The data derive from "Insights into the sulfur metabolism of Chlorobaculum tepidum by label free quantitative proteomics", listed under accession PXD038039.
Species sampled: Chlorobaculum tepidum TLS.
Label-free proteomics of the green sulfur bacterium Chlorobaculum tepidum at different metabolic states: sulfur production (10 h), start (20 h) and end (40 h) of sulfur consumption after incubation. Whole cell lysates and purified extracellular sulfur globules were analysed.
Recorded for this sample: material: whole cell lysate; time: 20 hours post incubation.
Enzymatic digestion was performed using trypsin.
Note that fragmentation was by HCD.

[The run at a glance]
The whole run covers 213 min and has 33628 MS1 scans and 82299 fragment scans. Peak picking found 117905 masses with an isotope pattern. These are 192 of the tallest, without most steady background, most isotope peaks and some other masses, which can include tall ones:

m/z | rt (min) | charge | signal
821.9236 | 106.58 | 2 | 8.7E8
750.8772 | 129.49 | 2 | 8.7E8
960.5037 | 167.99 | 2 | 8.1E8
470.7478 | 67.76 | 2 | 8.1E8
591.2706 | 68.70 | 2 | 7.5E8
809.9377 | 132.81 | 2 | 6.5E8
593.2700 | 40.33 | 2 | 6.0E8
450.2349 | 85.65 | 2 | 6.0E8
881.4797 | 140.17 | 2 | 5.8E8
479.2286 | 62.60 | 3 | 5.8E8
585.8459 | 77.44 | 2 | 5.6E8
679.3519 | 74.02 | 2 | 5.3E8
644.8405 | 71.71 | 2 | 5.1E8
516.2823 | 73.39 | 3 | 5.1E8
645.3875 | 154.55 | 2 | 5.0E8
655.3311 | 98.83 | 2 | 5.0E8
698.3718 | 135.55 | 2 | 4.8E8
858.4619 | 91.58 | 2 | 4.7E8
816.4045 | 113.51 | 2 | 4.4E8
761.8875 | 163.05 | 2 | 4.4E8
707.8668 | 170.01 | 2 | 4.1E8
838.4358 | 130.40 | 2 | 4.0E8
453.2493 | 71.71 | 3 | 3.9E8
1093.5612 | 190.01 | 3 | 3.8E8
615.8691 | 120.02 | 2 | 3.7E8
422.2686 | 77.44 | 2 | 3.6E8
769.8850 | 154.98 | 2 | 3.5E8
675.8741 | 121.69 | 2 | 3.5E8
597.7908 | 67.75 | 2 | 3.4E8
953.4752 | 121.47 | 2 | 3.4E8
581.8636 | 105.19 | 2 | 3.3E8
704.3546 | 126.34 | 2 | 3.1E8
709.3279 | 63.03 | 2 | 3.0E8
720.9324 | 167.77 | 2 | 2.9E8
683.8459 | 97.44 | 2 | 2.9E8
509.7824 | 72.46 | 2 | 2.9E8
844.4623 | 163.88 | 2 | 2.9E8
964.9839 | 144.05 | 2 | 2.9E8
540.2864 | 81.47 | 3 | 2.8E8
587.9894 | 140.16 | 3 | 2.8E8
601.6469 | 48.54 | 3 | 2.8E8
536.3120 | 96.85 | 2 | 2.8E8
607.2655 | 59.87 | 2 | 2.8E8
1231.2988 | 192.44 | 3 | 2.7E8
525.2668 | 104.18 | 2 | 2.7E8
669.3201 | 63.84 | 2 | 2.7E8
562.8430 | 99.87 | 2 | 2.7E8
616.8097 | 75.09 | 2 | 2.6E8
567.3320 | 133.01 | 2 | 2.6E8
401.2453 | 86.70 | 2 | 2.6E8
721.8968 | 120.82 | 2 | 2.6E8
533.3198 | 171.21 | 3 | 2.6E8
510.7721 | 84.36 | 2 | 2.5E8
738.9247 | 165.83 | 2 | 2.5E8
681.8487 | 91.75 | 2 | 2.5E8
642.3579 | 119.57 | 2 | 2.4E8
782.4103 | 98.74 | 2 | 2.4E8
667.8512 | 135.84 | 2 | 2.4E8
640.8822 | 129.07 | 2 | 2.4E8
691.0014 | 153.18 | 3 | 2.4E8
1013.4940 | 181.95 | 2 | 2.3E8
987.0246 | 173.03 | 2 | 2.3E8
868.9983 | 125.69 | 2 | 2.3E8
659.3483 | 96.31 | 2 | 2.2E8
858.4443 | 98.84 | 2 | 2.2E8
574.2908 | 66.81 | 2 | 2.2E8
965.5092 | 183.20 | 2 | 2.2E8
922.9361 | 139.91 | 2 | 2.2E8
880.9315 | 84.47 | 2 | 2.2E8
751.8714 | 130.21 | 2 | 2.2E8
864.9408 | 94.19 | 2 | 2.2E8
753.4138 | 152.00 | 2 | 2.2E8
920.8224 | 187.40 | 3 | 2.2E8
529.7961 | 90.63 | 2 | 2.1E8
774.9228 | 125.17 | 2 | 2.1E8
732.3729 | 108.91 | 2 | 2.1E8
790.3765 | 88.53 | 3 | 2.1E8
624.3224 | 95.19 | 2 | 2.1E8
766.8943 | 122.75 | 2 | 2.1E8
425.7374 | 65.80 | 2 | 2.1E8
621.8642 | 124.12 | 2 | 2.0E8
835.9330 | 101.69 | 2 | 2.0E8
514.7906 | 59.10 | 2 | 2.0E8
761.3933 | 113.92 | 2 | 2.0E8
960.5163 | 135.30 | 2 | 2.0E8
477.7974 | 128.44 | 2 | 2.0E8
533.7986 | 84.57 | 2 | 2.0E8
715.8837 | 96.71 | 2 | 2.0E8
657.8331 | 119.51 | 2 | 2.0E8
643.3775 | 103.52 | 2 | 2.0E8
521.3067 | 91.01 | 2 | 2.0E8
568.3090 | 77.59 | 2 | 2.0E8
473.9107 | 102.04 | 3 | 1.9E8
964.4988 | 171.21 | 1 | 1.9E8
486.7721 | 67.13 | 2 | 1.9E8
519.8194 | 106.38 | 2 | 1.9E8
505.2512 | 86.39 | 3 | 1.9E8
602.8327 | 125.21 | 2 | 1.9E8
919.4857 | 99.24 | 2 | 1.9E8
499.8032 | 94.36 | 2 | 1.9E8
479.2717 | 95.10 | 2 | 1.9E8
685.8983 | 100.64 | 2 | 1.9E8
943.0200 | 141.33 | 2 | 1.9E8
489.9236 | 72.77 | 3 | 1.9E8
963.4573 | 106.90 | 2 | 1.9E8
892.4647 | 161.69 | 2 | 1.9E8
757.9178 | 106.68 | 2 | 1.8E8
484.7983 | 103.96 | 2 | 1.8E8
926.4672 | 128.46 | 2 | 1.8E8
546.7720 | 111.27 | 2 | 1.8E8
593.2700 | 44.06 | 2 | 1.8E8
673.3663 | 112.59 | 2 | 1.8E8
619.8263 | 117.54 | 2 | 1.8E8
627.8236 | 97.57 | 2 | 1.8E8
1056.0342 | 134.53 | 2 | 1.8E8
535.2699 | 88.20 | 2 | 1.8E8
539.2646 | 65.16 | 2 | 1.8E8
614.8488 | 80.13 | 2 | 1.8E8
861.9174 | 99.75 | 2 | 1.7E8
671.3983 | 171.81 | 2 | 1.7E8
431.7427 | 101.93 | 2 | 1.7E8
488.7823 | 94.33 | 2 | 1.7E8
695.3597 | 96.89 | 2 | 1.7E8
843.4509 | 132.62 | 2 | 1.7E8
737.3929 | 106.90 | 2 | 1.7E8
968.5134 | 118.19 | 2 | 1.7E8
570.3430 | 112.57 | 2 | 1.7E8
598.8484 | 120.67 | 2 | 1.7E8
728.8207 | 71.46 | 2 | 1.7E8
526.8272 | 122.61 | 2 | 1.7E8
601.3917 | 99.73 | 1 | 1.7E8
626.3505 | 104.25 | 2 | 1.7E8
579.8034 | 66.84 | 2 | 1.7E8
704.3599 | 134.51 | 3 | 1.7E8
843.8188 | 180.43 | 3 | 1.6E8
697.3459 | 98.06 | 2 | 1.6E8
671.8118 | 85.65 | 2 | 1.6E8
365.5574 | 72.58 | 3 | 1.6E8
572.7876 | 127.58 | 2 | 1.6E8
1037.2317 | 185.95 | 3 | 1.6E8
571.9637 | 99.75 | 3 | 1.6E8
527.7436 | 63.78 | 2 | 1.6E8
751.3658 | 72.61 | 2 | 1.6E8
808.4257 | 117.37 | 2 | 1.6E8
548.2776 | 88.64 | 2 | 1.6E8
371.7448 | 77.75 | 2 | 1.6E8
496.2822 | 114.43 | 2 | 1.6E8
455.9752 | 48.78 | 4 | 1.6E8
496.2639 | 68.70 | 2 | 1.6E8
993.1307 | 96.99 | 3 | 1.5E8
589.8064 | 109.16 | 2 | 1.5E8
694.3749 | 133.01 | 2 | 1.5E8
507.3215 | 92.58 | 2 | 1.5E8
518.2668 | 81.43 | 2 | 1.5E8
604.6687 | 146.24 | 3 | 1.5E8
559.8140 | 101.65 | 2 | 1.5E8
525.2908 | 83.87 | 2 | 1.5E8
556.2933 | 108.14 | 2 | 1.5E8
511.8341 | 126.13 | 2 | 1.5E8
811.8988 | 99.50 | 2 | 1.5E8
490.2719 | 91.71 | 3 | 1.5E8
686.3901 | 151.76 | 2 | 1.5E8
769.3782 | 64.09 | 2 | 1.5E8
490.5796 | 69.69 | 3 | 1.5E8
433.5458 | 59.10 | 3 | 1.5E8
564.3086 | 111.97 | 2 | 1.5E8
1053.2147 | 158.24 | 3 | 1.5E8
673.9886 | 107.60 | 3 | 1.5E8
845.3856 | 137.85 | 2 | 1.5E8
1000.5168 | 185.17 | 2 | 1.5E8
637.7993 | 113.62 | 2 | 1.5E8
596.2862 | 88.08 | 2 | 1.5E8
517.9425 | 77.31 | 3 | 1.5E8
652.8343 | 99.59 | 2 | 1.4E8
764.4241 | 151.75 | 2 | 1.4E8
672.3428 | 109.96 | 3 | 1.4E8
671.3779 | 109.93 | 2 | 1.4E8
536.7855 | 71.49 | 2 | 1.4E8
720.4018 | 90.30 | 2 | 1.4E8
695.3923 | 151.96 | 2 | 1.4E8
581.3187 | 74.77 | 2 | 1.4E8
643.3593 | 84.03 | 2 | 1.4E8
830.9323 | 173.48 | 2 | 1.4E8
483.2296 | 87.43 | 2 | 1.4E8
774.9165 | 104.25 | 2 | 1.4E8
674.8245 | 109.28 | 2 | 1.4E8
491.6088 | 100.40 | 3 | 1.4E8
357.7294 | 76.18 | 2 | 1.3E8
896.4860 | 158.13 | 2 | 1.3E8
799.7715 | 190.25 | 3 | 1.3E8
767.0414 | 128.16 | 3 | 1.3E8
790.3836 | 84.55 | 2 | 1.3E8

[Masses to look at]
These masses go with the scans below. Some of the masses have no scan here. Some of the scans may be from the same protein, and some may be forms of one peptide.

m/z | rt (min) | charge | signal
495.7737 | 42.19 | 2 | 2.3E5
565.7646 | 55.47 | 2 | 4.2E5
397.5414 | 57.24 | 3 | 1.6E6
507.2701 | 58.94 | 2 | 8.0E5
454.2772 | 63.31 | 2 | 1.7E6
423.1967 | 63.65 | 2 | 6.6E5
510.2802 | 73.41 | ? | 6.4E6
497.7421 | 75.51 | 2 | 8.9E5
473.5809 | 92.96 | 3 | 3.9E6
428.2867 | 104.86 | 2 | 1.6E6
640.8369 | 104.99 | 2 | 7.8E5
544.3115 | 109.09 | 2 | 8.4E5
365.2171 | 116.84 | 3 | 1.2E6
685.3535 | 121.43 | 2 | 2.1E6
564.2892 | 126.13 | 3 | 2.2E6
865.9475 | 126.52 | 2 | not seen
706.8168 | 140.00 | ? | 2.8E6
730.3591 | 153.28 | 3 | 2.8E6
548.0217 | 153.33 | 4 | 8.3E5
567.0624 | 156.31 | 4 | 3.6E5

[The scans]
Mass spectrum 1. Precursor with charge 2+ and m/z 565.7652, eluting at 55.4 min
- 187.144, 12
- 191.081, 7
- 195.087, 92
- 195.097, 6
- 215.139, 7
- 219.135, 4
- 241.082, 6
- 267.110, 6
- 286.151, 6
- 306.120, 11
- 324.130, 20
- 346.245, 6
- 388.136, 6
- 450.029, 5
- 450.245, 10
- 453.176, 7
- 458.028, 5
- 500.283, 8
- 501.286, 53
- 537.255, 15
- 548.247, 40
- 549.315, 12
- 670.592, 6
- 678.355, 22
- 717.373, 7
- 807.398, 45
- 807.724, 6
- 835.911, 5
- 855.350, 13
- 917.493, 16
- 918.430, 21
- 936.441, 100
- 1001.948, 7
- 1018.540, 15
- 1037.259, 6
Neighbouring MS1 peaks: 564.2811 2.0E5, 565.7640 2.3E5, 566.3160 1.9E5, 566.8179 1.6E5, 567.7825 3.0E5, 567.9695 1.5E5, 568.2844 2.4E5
Assignments: 450.245 -> y3 +FQR; 549.315 -> y4 +V; 678.355 -> y5 +E; 807.398 -> y6 +E; 936.441 -> y7 +E; 537.255 -> y8(2+) +H; 195.087 -> b2 +GH; 324.130 -> b3 +E; 453.176 -> b4 +E; 286.151 -> y2-NH3; 918.430 -> y7-H2O; 306.120 -> b3-H2O; 267.110 -> int HE; 388.136 -> int EEE
Potential peptides:
#1 GHEEEVFQR (99%)
Protein: Putative regulatory protein FmdB zinc ribbon domain-containing protein (CT2097, Q8KAQ9)

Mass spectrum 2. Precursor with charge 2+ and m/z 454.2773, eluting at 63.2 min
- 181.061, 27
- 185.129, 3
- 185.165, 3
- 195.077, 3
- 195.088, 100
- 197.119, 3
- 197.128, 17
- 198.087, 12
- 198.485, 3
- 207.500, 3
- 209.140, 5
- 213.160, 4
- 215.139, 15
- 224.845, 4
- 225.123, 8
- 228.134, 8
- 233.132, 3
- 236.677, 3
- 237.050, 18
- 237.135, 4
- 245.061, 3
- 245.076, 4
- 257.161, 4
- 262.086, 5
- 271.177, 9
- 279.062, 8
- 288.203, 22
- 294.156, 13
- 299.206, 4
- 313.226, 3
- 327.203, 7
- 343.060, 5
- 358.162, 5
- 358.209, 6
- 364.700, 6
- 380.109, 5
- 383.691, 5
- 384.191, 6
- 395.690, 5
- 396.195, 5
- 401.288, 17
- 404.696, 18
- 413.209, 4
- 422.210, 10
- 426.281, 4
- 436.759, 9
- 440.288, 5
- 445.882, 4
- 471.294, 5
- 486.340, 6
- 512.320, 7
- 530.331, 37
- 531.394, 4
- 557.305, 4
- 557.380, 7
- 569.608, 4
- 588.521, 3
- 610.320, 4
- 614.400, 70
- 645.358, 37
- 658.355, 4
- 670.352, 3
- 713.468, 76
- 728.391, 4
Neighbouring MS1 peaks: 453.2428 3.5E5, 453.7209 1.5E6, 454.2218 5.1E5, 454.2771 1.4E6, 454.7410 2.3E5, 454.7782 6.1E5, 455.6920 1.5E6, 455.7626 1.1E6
Assignments: 486.340 -> y4; 557.380 -> y5 +A; 614.400 -> y6 +G; 713.468 -> y7 +V; 195.088 -> b2 +GH; 294.156 -> b3 +V; 257.161 -> y2-NH3; 228.134 -> int VGA; 327.203 -> int VGAV
Potential peptides:
#1 GHVGAVIVR (98%)
Protein: Deoxycytidylate deaminase, putative (CT0746, Q8KEE3)

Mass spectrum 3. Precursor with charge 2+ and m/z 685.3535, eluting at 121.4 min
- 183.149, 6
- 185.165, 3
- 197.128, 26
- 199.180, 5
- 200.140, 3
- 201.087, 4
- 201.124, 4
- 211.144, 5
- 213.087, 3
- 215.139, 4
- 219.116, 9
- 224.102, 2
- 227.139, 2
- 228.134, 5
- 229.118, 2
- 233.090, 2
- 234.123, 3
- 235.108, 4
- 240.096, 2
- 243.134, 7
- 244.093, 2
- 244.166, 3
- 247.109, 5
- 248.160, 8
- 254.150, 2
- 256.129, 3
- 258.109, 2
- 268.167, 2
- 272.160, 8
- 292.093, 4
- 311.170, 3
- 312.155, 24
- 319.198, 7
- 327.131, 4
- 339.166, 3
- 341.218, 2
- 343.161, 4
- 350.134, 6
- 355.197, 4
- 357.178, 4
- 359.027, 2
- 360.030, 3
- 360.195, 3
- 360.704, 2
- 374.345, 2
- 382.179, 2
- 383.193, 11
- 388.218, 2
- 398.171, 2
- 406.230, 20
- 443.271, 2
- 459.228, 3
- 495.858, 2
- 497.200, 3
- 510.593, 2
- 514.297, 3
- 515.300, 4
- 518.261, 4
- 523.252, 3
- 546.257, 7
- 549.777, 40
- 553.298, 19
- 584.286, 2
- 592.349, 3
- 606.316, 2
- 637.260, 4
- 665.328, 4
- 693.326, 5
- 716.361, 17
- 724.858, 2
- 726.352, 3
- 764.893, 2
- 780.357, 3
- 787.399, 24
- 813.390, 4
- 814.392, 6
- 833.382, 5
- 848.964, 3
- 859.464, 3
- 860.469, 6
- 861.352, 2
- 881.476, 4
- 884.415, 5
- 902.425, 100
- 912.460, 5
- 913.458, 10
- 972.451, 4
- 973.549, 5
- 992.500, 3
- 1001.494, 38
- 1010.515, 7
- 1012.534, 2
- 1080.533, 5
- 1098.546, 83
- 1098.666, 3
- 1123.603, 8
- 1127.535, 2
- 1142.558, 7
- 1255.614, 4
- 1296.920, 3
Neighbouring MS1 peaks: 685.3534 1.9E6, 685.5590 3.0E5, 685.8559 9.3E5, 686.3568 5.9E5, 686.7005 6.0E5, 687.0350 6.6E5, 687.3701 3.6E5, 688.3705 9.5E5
Assignments: 248.160 -> y2 +TK; 319.198 -> y3 +A; 406.230 -> y4 +S; 553.298 -> y5 +F; 716.361 -> y6 +Y; 787.399 -> y7 +A; 902.425 -> y8 +D; 1001.494 -> y9 +V; 1098.546 -> y10 +P; 549.777 -> y10(2+); 606.316 -> y11(2+) +L; 272.160 -> b3 +TGL; 388.218 -> y4-H2O; 884.415 -> y8-H2O; 1080.533 -> y10-H2O; 254.150 -> b3-H2O; 244.166 -> a3; 183.149 -> int LP-CO; 197.128 -> int PV; 211.144 -> int LP; 235.108 -> int AY; 268.167 -> int GLP; 312.155 -> int PVD; 350.134 -> int DAY; 382.179 -> int AYF; 383.193 -> int PVDA; 398.171 -> int YFS; 497.200 -> int DAYF; 546.257 -> int PVDAY; 693.326 -> int PVDAYF
Potential peptides:
#1 TGLPVDAYFSATK (99%)
Protein: Glycerol kinase (glpK, Q8KFY5)

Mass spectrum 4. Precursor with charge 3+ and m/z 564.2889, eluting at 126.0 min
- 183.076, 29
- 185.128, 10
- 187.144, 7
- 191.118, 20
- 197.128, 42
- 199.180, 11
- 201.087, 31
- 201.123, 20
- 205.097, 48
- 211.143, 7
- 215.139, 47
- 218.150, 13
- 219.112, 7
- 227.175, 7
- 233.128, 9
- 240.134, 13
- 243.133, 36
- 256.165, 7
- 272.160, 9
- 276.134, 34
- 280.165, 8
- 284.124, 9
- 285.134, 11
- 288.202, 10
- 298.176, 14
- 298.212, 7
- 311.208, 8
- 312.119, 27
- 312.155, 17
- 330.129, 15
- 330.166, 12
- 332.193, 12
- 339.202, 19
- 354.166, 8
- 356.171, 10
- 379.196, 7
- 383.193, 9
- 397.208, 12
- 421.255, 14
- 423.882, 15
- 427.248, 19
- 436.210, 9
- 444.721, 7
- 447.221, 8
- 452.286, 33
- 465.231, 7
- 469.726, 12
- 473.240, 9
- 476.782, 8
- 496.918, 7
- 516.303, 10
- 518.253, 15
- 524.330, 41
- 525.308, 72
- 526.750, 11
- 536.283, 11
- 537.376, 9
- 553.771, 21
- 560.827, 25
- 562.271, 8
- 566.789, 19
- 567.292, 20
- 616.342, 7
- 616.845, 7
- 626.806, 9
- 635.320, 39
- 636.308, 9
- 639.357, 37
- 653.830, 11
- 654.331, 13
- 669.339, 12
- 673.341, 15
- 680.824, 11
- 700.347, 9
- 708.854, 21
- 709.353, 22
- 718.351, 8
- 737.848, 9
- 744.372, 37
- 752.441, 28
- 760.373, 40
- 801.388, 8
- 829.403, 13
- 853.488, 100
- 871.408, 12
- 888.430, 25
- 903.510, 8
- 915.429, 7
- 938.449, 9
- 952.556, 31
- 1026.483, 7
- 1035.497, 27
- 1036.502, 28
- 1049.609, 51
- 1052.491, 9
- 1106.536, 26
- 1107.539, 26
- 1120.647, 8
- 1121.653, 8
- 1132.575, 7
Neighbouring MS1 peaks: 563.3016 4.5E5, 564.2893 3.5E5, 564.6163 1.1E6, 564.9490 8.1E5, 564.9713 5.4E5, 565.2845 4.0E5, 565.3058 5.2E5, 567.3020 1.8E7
Assignments: 421.255 -> y3 +VFR; 536.283 -> y4 +D; 673.341 -> y5 +H; 760.373 -> y6 +S; 888.430 -> y7 +Q; 444.721 -> y7(2+); 1035.497 -> y8 +F; 518.253 -> y8(2+); 1106.536 -> y9 +A; 553.771 -> y9(2+); 653.830 -> y11(2+) +SI; 718.351 -> y12(2+) +E; 256.165 -> b3 +AAL; 871.408 -> y7-NH3; 436.210 -> y7-NH3(2+); 626.806 -> b12-H2O(2+); 654.331 -> y11(2+) isotope; 1036.502 -> y8 isotope; 1107.539 -> y9 isotope
Potential peptides:
#1 AALESIAFQSHDVFR (99%)
Protein: Glycerol kinase (glpK, Q8KFY5)
Likely co-fragmented peptide: EAEIEAPVTLDHVLR/3 at m/z 564.64, with 201.087 -> b2; 288.202 -> y2; 330.129 -> b3; 524.330 -> y4; 639.357 -> y5; 752.441 -> y6; 853.488 -> y7; 952.556 -> y8; 1049.609 -> y9; 1120.647 -> y10

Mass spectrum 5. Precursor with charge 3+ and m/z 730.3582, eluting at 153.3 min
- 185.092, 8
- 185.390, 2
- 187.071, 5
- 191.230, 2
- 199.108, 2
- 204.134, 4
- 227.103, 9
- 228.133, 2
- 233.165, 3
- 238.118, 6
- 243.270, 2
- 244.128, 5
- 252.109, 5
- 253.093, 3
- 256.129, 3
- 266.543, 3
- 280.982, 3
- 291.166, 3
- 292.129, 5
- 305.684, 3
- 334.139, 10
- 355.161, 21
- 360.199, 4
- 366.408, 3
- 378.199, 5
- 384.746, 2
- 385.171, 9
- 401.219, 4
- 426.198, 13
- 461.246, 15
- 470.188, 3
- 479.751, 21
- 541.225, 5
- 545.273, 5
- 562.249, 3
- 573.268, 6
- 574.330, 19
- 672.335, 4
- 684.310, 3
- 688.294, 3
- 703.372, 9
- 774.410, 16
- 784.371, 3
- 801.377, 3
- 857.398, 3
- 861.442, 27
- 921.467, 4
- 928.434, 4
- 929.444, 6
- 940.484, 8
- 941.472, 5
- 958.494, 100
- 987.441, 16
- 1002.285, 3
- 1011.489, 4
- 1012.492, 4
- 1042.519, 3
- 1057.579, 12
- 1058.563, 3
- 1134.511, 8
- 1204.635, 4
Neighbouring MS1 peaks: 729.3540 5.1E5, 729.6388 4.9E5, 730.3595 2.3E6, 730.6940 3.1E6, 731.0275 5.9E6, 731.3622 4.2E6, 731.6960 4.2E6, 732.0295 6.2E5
Assignments: 204.134 -> y2 +GK; 291.166 -> y3 +S; 378.199 -> y4 +S; 857.398 -> y9; 928.434 -> y10 +A; 252.109 -> b2 +HN; 684.310 -> b6; 1011.489 -> b9 +VID; 1012.492 -> b9 isotope
Potential peptides:
#1 HNIGFDVIDHLAGSSTFSSGK (90%)
Protein: Peptidyl-tRNA hydrolase (pth, Q8KD05)

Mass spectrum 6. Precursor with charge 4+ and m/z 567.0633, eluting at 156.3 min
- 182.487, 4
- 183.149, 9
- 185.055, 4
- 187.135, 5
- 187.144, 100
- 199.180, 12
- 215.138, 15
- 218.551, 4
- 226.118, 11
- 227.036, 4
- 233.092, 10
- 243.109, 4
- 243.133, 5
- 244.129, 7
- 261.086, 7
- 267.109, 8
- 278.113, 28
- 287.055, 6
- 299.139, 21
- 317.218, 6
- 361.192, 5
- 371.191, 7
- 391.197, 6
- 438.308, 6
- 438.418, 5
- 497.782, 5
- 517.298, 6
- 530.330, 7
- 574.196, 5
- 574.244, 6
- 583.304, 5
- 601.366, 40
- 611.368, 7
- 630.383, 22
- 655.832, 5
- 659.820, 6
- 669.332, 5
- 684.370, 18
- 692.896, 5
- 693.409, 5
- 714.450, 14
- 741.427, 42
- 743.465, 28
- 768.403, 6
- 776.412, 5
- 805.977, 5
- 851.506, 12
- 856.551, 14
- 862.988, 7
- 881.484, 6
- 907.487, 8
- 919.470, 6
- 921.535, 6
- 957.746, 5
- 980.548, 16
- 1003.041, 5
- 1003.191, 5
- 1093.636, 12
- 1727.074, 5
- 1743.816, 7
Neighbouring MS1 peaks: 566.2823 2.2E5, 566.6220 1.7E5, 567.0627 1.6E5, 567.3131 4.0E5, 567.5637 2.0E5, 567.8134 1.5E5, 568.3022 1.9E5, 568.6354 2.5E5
Assignments: 530.330 -> y4; 601.366 -> y5 +A; 714.450 -> y6 +I; 851.506 -> y7 +H; 980.548 -> y8 +E; 1093.636 -> y9 +I; 611.368 -> y10(2+) +K; 692.896 -> y11(2+) +Y; 741.427 -> y12(2+) +P; 862.988 -> y14(2+) +DK; 684.370 -> y16(3+) +YY; 215.138 -> b2 +TI; 187.144 -> a2; 243.133 -> int IE; 244.129 -> int DK; 267.109 -> int EH; 768.403 -> int PYKIEH
Potential peptides:
#1 TIYYDKPYKIEHIAELLR (99%)
Protein: Deoxycytidylate deaminase, putative (CT0746, Q8KEE3)

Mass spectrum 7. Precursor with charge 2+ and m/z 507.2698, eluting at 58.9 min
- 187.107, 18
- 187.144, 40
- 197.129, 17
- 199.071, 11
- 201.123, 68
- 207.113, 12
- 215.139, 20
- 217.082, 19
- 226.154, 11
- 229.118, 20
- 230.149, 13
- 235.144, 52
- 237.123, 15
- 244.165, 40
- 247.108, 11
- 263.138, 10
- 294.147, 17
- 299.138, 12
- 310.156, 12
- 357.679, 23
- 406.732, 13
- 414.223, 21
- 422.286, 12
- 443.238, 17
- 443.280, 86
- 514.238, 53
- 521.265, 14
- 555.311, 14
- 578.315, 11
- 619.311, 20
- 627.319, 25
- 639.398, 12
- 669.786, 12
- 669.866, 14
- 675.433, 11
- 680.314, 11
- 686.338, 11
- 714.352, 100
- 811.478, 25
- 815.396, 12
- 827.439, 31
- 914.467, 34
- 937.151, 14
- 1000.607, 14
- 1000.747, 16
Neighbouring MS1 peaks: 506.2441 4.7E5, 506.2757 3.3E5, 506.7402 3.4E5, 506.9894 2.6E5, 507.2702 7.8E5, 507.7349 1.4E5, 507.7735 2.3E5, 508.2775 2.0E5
Assignments: 514.238 -> y4; 627.319 -> y5 +I; 714.352 -> y6 +S; 357.679 -> y6(2+); 827.439 -> y7 +I; 414.223 -> y7(2+); 914.467 -> y8 +S; 187.107 -> b2 +VS
Potential peptides:
#1 VSISISHDR (90%)
Protein: Holo-[acyl-carrier-protein] synthase (acpS, Q8KB56)

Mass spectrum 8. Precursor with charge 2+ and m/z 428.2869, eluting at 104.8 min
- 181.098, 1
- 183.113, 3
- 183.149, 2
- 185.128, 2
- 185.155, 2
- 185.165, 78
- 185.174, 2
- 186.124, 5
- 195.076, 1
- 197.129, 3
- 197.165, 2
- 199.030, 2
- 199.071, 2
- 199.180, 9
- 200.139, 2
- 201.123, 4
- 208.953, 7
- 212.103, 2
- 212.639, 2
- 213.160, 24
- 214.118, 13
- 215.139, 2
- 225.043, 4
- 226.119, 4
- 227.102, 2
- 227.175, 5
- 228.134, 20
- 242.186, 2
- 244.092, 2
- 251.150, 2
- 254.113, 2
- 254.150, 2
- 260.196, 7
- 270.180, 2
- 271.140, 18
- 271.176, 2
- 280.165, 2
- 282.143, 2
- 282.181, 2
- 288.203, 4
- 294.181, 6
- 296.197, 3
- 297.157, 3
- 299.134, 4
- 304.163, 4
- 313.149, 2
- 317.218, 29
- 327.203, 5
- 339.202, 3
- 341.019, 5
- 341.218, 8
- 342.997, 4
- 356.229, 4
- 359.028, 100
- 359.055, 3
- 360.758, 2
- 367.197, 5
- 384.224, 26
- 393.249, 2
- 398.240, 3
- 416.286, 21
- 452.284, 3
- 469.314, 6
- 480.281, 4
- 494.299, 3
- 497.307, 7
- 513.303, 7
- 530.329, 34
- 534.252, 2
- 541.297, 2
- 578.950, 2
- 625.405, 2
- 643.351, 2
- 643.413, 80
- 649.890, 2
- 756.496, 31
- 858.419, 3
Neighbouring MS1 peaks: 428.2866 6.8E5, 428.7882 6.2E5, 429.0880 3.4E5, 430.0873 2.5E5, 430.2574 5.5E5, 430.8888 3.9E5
Assignments: 260.196 -> y2 +IK; 317.218 -> y3 +G; 416.286 -> y4 +V; 530.329 -> y5 +N; 643.413 -> y6 +I; 756.496 -> y7 +L; 213.160 -> b2 +VL; 242.186 -> y2-H2O; 513.303 -> y5-NH3; 185.165 -> a2; 186.124 -> int NV-CO; 199.180 -> int LI-CO; 200.139 -> int IN-CO; 214.118 -> int NV; 227.175 -> int LI; 228.134 -> int IN; 270.180 -> int VGI; 271.140 -> int NVG; 327.203 -> int INV; 341.218 -> int LIN; 384.224 -> int INVG
Potential peptides:
#1 VLINVGIK (99%)
Protein: Deoxycytidylate deaminase, putative (CT0746, Q8KEE3)

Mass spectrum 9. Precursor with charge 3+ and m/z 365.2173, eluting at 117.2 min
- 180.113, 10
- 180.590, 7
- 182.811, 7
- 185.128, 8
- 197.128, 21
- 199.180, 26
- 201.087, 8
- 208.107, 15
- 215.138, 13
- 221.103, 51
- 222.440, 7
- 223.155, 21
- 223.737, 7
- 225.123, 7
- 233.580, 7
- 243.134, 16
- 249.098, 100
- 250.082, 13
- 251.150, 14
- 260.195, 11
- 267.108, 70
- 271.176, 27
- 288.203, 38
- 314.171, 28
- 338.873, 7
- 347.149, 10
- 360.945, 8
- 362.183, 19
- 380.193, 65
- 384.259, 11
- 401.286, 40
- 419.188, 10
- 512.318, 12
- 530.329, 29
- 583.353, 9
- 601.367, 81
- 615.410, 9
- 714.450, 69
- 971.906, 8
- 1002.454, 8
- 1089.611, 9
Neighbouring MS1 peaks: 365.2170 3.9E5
Relative to scan 6, this peptide measures about 1171.59 Da lighter. Shared peaks include that scan's y4, y5 and y6.
Assignments: 288.203 -> y2 +LR; 401.286 -> y3 +L; 530.329 -> y4 +E; 601.367 -> y5 +A; 714.450 -> y6 +I; 243.134 -> b2 +IE; 380.193 -> b3 +H; 271.176 -> y2-NH3; 384.259 -> y3-NH3; 512.318 -> y4-H2O; 583.353 -> y5-H2O; 225.123 -> b2-H2O; 362.183 -> b3-H2O; 215.138 -> a2; 185.128 -> int IA; 201.087 -> int AE; 223.155 -> int HI-CO; 249.098 -> int EH-H2O; 251.150 -> int HI; 267.108 -> int EH; 314.171 -> int IAE
Potential peptides:
#1 IEHIAELLR (99%)
Protein: Deoxycytidylate deaminase, putative (CT0746, Q8KEE3)

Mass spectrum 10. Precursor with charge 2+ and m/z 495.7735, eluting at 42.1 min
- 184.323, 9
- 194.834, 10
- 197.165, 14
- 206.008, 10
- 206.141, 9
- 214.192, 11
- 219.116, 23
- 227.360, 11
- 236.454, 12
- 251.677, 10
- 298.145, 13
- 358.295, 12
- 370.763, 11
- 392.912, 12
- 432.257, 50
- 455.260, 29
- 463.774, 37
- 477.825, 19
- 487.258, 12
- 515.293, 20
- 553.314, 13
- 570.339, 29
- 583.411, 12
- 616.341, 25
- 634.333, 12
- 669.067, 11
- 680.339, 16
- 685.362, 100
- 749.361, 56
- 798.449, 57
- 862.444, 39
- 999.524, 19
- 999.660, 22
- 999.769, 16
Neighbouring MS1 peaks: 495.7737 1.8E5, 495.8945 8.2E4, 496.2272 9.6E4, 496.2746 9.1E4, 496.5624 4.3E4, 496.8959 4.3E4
Assignments: nothing assigned
Potential peptides: not identified

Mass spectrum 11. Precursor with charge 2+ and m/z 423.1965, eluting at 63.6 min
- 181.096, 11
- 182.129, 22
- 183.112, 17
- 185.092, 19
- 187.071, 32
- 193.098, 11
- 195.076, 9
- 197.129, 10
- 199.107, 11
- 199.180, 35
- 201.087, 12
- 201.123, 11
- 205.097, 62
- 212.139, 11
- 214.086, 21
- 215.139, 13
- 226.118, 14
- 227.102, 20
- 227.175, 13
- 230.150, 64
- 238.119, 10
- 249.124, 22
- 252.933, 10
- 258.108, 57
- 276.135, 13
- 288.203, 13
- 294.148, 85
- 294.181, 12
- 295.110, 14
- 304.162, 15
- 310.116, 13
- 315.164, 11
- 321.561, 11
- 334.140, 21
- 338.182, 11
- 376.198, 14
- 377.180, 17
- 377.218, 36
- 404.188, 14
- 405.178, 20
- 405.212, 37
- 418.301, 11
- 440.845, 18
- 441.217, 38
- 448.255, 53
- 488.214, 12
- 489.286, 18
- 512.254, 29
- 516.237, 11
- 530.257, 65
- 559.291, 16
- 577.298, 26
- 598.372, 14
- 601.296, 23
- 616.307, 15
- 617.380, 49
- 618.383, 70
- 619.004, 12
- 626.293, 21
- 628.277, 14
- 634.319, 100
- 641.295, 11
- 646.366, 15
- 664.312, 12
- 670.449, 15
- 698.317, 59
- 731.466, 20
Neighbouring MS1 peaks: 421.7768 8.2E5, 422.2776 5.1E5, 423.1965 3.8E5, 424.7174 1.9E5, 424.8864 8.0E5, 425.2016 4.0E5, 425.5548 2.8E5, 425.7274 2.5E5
Assignments: 294.148 -> y2 +M(ox)K; 441.217 -> y3 +F; 512.254 -> y4 +A; 641.295 -> y5 +E; 698.317 -> y6 +G; 205.097 -> b2 +FG; 334.140 -> b3 +E; 405.178 -> b4 +A; 230.150 -> y2-CH4SO; 377.218 -> y3-CH4SO; 448.255 -> y4-CH4SO; 577.298 -> y5-CH4SO; 634.319 -> y6-CH4SO; 377.180 -> a4; 258.108 -> int GEA
Potential peptides:
#1 FGEAFM(ox)K (99%)
Protein: Holo-[acyl-carrier-protein] synthase (acpS, Q8KB56)

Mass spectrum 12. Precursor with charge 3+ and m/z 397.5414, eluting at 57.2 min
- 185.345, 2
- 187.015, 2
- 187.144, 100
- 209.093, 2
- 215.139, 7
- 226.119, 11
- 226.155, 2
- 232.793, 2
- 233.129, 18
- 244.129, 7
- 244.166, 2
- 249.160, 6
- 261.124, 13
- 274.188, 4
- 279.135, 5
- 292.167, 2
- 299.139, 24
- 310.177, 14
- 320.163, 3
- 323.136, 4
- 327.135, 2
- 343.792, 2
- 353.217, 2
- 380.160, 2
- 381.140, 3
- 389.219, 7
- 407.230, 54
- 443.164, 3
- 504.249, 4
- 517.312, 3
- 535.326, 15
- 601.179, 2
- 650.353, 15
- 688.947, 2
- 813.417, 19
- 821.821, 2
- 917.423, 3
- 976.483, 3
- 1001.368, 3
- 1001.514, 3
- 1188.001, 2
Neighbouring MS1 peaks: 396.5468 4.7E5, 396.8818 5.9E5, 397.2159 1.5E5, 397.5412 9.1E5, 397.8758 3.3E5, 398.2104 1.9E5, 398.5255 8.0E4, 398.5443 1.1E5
Assignments: 310.177 -> y2 +YK; 407.230 -> y3 +P; 535.326 -> y4 +K; 650.353 -> y5 +D; 813.417 -> y6 +Y; 976.483 -> y7 +Y; 215.139 -> b2 +TI; 292.167 -> y2-H2O; 389.219 -> y3-H2O; 517.312 -> y4-H2O; 187.144 -> a2; 226.155 -> int KP; 233.129 -> int PY-CO; 244.129 -> int DK; 261.124 -> int PY; 299.139 -> int YY-CO; 327.135 -> int YY; 504.249 -> int YDKP
Potential peptides:
#1 TIYYDKPYK (99%)
Protein: Deoxycytidylate deaminase, putative (CT0746, Q8KEE3)

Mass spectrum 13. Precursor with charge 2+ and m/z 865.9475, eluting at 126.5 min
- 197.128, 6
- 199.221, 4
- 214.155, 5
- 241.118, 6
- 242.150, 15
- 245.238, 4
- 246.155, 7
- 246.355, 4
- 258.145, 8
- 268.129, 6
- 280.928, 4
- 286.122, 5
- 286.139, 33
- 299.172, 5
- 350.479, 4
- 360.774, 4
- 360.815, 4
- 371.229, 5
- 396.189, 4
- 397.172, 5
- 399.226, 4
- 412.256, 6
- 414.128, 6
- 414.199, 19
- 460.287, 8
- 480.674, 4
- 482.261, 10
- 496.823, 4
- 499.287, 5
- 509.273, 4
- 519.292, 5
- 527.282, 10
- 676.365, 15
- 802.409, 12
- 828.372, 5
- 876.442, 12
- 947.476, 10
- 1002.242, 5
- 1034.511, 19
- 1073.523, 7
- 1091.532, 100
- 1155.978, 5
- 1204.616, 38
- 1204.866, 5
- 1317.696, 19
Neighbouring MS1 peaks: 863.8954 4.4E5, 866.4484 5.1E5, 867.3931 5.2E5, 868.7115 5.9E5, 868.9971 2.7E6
Assignments: 246.155 -> y2 +AR; 460.287 -> y4 +TI; 676.365 -> y6 +SE; 876.442 -> y8 +AE; 947.476 -> y9 +A; 1034.511 -> y10 +S; 1091.532 -> y11 +G; 1204.616 -> y12 +I; 1317.696 -> y13 +L; 286.139 -> b3 +DGL; 414.199 -> b4 +Q; 527.282 -> b5 +L; 1073.523 -> y11-H2O; 268.129 -> b3-H2O; 396.189 -> b4-H2O; 397.172 -> b4-NH3; 509.273 -> b5-H2O; 258.145 -> a3; 499.287 -> a5; 214.155 -> int LQ-CO; 242.150 -> int LQ; 299.172 -> int GLQ; 371.229 -> int LIGS; 412.256 -> int GLQL
Potential peptides:
#1 DGLQLIGSAAESETIAR (99%)
Protein: Glycerol kinase (glpK, Q8KFY5)

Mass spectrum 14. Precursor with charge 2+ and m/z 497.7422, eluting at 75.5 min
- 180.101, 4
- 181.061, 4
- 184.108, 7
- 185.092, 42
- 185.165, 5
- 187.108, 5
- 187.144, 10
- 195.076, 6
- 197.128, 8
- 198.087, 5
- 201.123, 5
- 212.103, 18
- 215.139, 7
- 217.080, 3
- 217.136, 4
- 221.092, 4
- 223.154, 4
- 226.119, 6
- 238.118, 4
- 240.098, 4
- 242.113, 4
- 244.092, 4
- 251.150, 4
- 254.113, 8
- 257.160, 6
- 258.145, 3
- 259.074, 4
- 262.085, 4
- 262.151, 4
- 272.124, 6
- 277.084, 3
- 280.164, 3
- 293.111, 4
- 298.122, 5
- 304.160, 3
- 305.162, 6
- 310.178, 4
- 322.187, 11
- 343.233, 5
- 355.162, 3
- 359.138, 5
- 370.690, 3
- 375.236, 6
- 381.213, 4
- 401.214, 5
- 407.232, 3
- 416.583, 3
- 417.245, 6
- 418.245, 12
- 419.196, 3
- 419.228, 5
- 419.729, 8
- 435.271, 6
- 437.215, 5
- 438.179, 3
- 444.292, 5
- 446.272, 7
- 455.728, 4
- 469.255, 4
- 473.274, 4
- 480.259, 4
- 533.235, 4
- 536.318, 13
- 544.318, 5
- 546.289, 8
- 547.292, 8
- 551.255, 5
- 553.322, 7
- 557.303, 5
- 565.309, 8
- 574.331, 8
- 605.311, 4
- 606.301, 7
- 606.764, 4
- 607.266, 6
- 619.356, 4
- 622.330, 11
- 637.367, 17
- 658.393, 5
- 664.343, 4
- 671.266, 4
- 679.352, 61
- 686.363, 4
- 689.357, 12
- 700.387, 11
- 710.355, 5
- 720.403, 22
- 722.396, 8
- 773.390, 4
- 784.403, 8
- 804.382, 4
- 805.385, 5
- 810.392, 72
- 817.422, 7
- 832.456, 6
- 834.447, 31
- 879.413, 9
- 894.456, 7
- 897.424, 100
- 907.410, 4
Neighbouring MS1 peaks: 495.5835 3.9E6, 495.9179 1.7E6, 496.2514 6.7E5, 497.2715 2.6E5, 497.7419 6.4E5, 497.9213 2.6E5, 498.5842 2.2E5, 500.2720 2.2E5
Assignments: 418.245 -> y4; 565.309 -> y5 +F; 622.330 -> y6 +G; 679.352 -> y7 +G; 810.392 -> y8 +M; 897.424 -> y9 +S; 185.092 -> b2 +PS; 257.160 -> y2-NH3; 401.214 -> y4-NH3; 879.413 -> y9-H2O; 298.122 -> b3-H2O
Potential peptides:
#1 PSMGGFGSVR (99%)
Protein: Glycerol kinase (glpK, Q8KFY5)

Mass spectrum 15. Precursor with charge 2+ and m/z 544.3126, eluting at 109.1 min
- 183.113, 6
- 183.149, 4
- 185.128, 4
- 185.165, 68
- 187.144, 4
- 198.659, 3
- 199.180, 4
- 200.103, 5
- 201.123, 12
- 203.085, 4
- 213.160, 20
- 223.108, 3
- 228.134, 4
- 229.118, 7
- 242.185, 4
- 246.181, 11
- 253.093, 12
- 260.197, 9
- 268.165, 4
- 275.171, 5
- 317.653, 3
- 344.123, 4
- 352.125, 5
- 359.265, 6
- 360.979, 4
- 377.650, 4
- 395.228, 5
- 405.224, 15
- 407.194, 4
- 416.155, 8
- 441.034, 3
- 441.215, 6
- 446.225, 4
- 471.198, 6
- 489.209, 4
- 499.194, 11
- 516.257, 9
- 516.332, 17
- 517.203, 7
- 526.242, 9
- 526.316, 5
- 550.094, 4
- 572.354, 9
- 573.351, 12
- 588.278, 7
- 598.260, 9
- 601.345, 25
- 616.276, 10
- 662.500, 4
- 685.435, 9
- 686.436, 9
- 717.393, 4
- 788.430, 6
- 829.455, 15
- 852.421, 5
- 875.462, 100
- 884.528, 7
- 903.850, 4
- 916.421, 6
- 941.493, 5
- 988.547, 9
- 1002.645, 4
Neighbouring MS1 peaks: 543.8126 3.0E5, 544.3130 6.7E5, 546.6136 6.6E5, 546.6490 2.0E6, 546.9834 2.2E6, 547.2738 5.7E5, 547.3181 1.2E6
Assignments: 260.197 -> y2 +LK; 359.265 -> y3 +V; 717.393 -> y7; 788.430 -> y8 +A; 875.462 -> y9 +S; 988.547 -> y10 +I; 213.160 -> b2 +VI; 242.185 -> y2-H2O; 185.165 -> a2
Potential peptides:
#1 VISAD(-h2o)GGFVLK (85%)
Protein: Putative regulatory protein FmdB zinc ribbon domain-containing protein (CT2097, Q8KAQ9)

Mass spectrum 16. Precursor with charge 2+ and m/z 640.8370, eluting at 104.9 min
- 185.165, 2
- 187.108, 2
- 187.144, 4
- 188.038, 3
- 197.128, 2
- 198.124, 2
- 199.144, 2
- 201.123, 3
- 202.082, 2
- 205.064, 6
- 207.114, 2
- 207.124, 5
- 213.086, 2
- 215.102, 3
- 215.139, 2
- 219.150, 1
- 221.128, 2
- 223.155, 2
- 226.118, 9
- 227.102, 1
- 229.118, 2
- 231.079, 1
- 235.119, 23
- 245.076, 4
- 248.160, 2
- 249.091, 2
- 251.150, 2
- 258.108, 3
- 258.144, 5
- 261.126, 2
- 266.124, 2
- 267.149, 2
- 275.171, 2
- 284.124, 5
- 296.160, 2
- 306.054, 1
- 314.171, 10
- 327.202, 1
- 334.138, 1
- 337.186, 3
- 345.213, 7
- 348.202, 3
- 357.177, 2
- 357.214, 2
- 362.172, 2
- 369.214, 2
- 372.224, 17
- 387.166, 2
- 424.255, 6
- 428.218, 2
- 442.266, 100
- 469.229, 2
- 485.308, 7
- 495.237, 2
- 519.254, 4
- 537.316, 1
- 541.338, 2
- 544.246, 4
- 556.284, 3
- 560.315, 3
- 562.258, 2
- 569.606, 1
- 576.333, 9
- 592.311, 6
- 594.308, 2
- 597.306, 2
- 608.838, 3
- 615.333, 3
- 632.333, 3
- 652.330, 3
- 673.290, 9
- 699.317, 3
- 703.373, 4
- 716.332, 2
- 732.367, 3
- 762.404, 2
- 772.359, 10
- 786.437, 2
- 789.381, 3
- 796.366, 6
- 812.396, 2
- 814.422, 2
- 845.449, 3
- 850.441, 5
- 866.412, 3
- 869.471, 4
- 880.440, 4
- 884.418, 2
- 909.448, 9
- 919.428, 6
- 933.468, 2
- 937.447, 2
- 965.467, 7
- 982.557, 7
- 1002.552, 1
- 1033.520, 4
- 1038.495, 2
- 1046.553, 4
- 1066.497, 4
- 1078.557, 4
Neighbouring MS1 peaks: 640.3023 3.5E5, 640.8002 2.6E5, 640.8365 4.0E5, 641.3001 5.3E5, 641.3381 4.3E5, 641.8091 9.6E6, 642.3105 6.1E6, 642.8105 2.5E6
Assignments: nothing assigned
Potential peptides: none found
A peptide near this m/z would explain some peaks: GM(ox)IDFAITGADR/2 at m/z 641.81, with 205.064 -> b2; 519.254 -> y5; 632.333 -> y6; 703.373 -> y7; 850.441 -> y8; 965.467 -> y9; 1078.557 -> y10

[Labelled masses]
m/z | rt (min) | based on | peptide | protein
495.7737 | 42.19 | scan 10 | unknown | -
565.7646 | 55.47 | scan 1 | GHEEEVFQR | Putative regulatory protein FmdB zinc ribbon domain-containing protein (Q8KAQ9)
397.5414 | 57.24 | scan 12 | TIYYDKPYK | Deoxycytidylate deaminase, putative (Q8KEE3)
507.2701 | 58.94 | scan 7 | VSISISHDR | acpS
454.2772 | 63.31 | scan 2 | GHVGAVIVR | Deoxycytidylate deaminase, putative (Q8KEE3)
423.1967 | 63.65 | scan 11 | FGEAFM(ox)K | acpS
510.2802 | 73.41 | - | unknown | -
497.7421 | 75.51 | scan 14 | PSMGGFGSVR | glpK
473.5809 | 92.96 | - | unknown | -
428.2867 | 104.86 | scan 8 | VLINVGIK | Deoxycytidylate deaminase, putative (Q8KEE3)
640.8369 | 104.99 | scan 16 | unknown | -
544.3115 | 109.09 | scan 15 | VISAD(-h2o)GGFVLK | Putative regulatory protein FmdB zinc ribbon domain-containing protein (Q8KAQ9)
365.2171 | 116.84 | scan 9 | IEHIAELLR | Deoxycytidylate deaminase, putative (Q8KEE3)
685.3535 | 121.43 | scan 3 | TGLPVDAYFSATK | glpK
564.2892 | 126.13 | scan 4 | AALESIAFQSHDVFR | glpK
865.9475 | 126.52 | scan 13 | DGLQLIGSAAESETIAR | glpK
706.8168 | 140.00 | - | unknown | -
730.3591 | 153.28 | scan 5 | HNIGFDVIDHLAGSSTFSSGK | pth
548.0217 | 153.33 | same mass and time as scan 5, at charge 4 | HNIGFDVIDHLAGSSTFSSGK | pth
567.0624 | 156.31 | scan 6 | TIYYDKPYKIEHIAELLR | Deoxycytidylate deaminase, putative (Q8KEE3)

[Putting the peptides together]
- Scans 1 and 15: 2 peptides of Putative regulatory protein FmdB zinc ribbon domain-containing protein (CT2097, Q8KAQ9). These scans cover residues 12-20 and 40-50 of its 84 residues.
- Scans 2, 6, 8, 9 and 12: 5 peptides of Deoxycytidylate deaminase, putative (CT0746, Q8KEE3). These scans cover residues 49-57 and 136-161 of its 175 residues.
- Scans 3, 4, 13 and 14: 4 peptides of Glycerol kinase (glpK, Q8KFY5). These scans cover residues 120-132, 207-216, 305-321 and 366-380 of its 483 residues.
- Scans 7 and 11: 2 peptides of Holo-[acyl-carrier-protein] synthase (acpS, Q8KB56). These scans cover residues 20-26 and 97-105 of its 117 residues.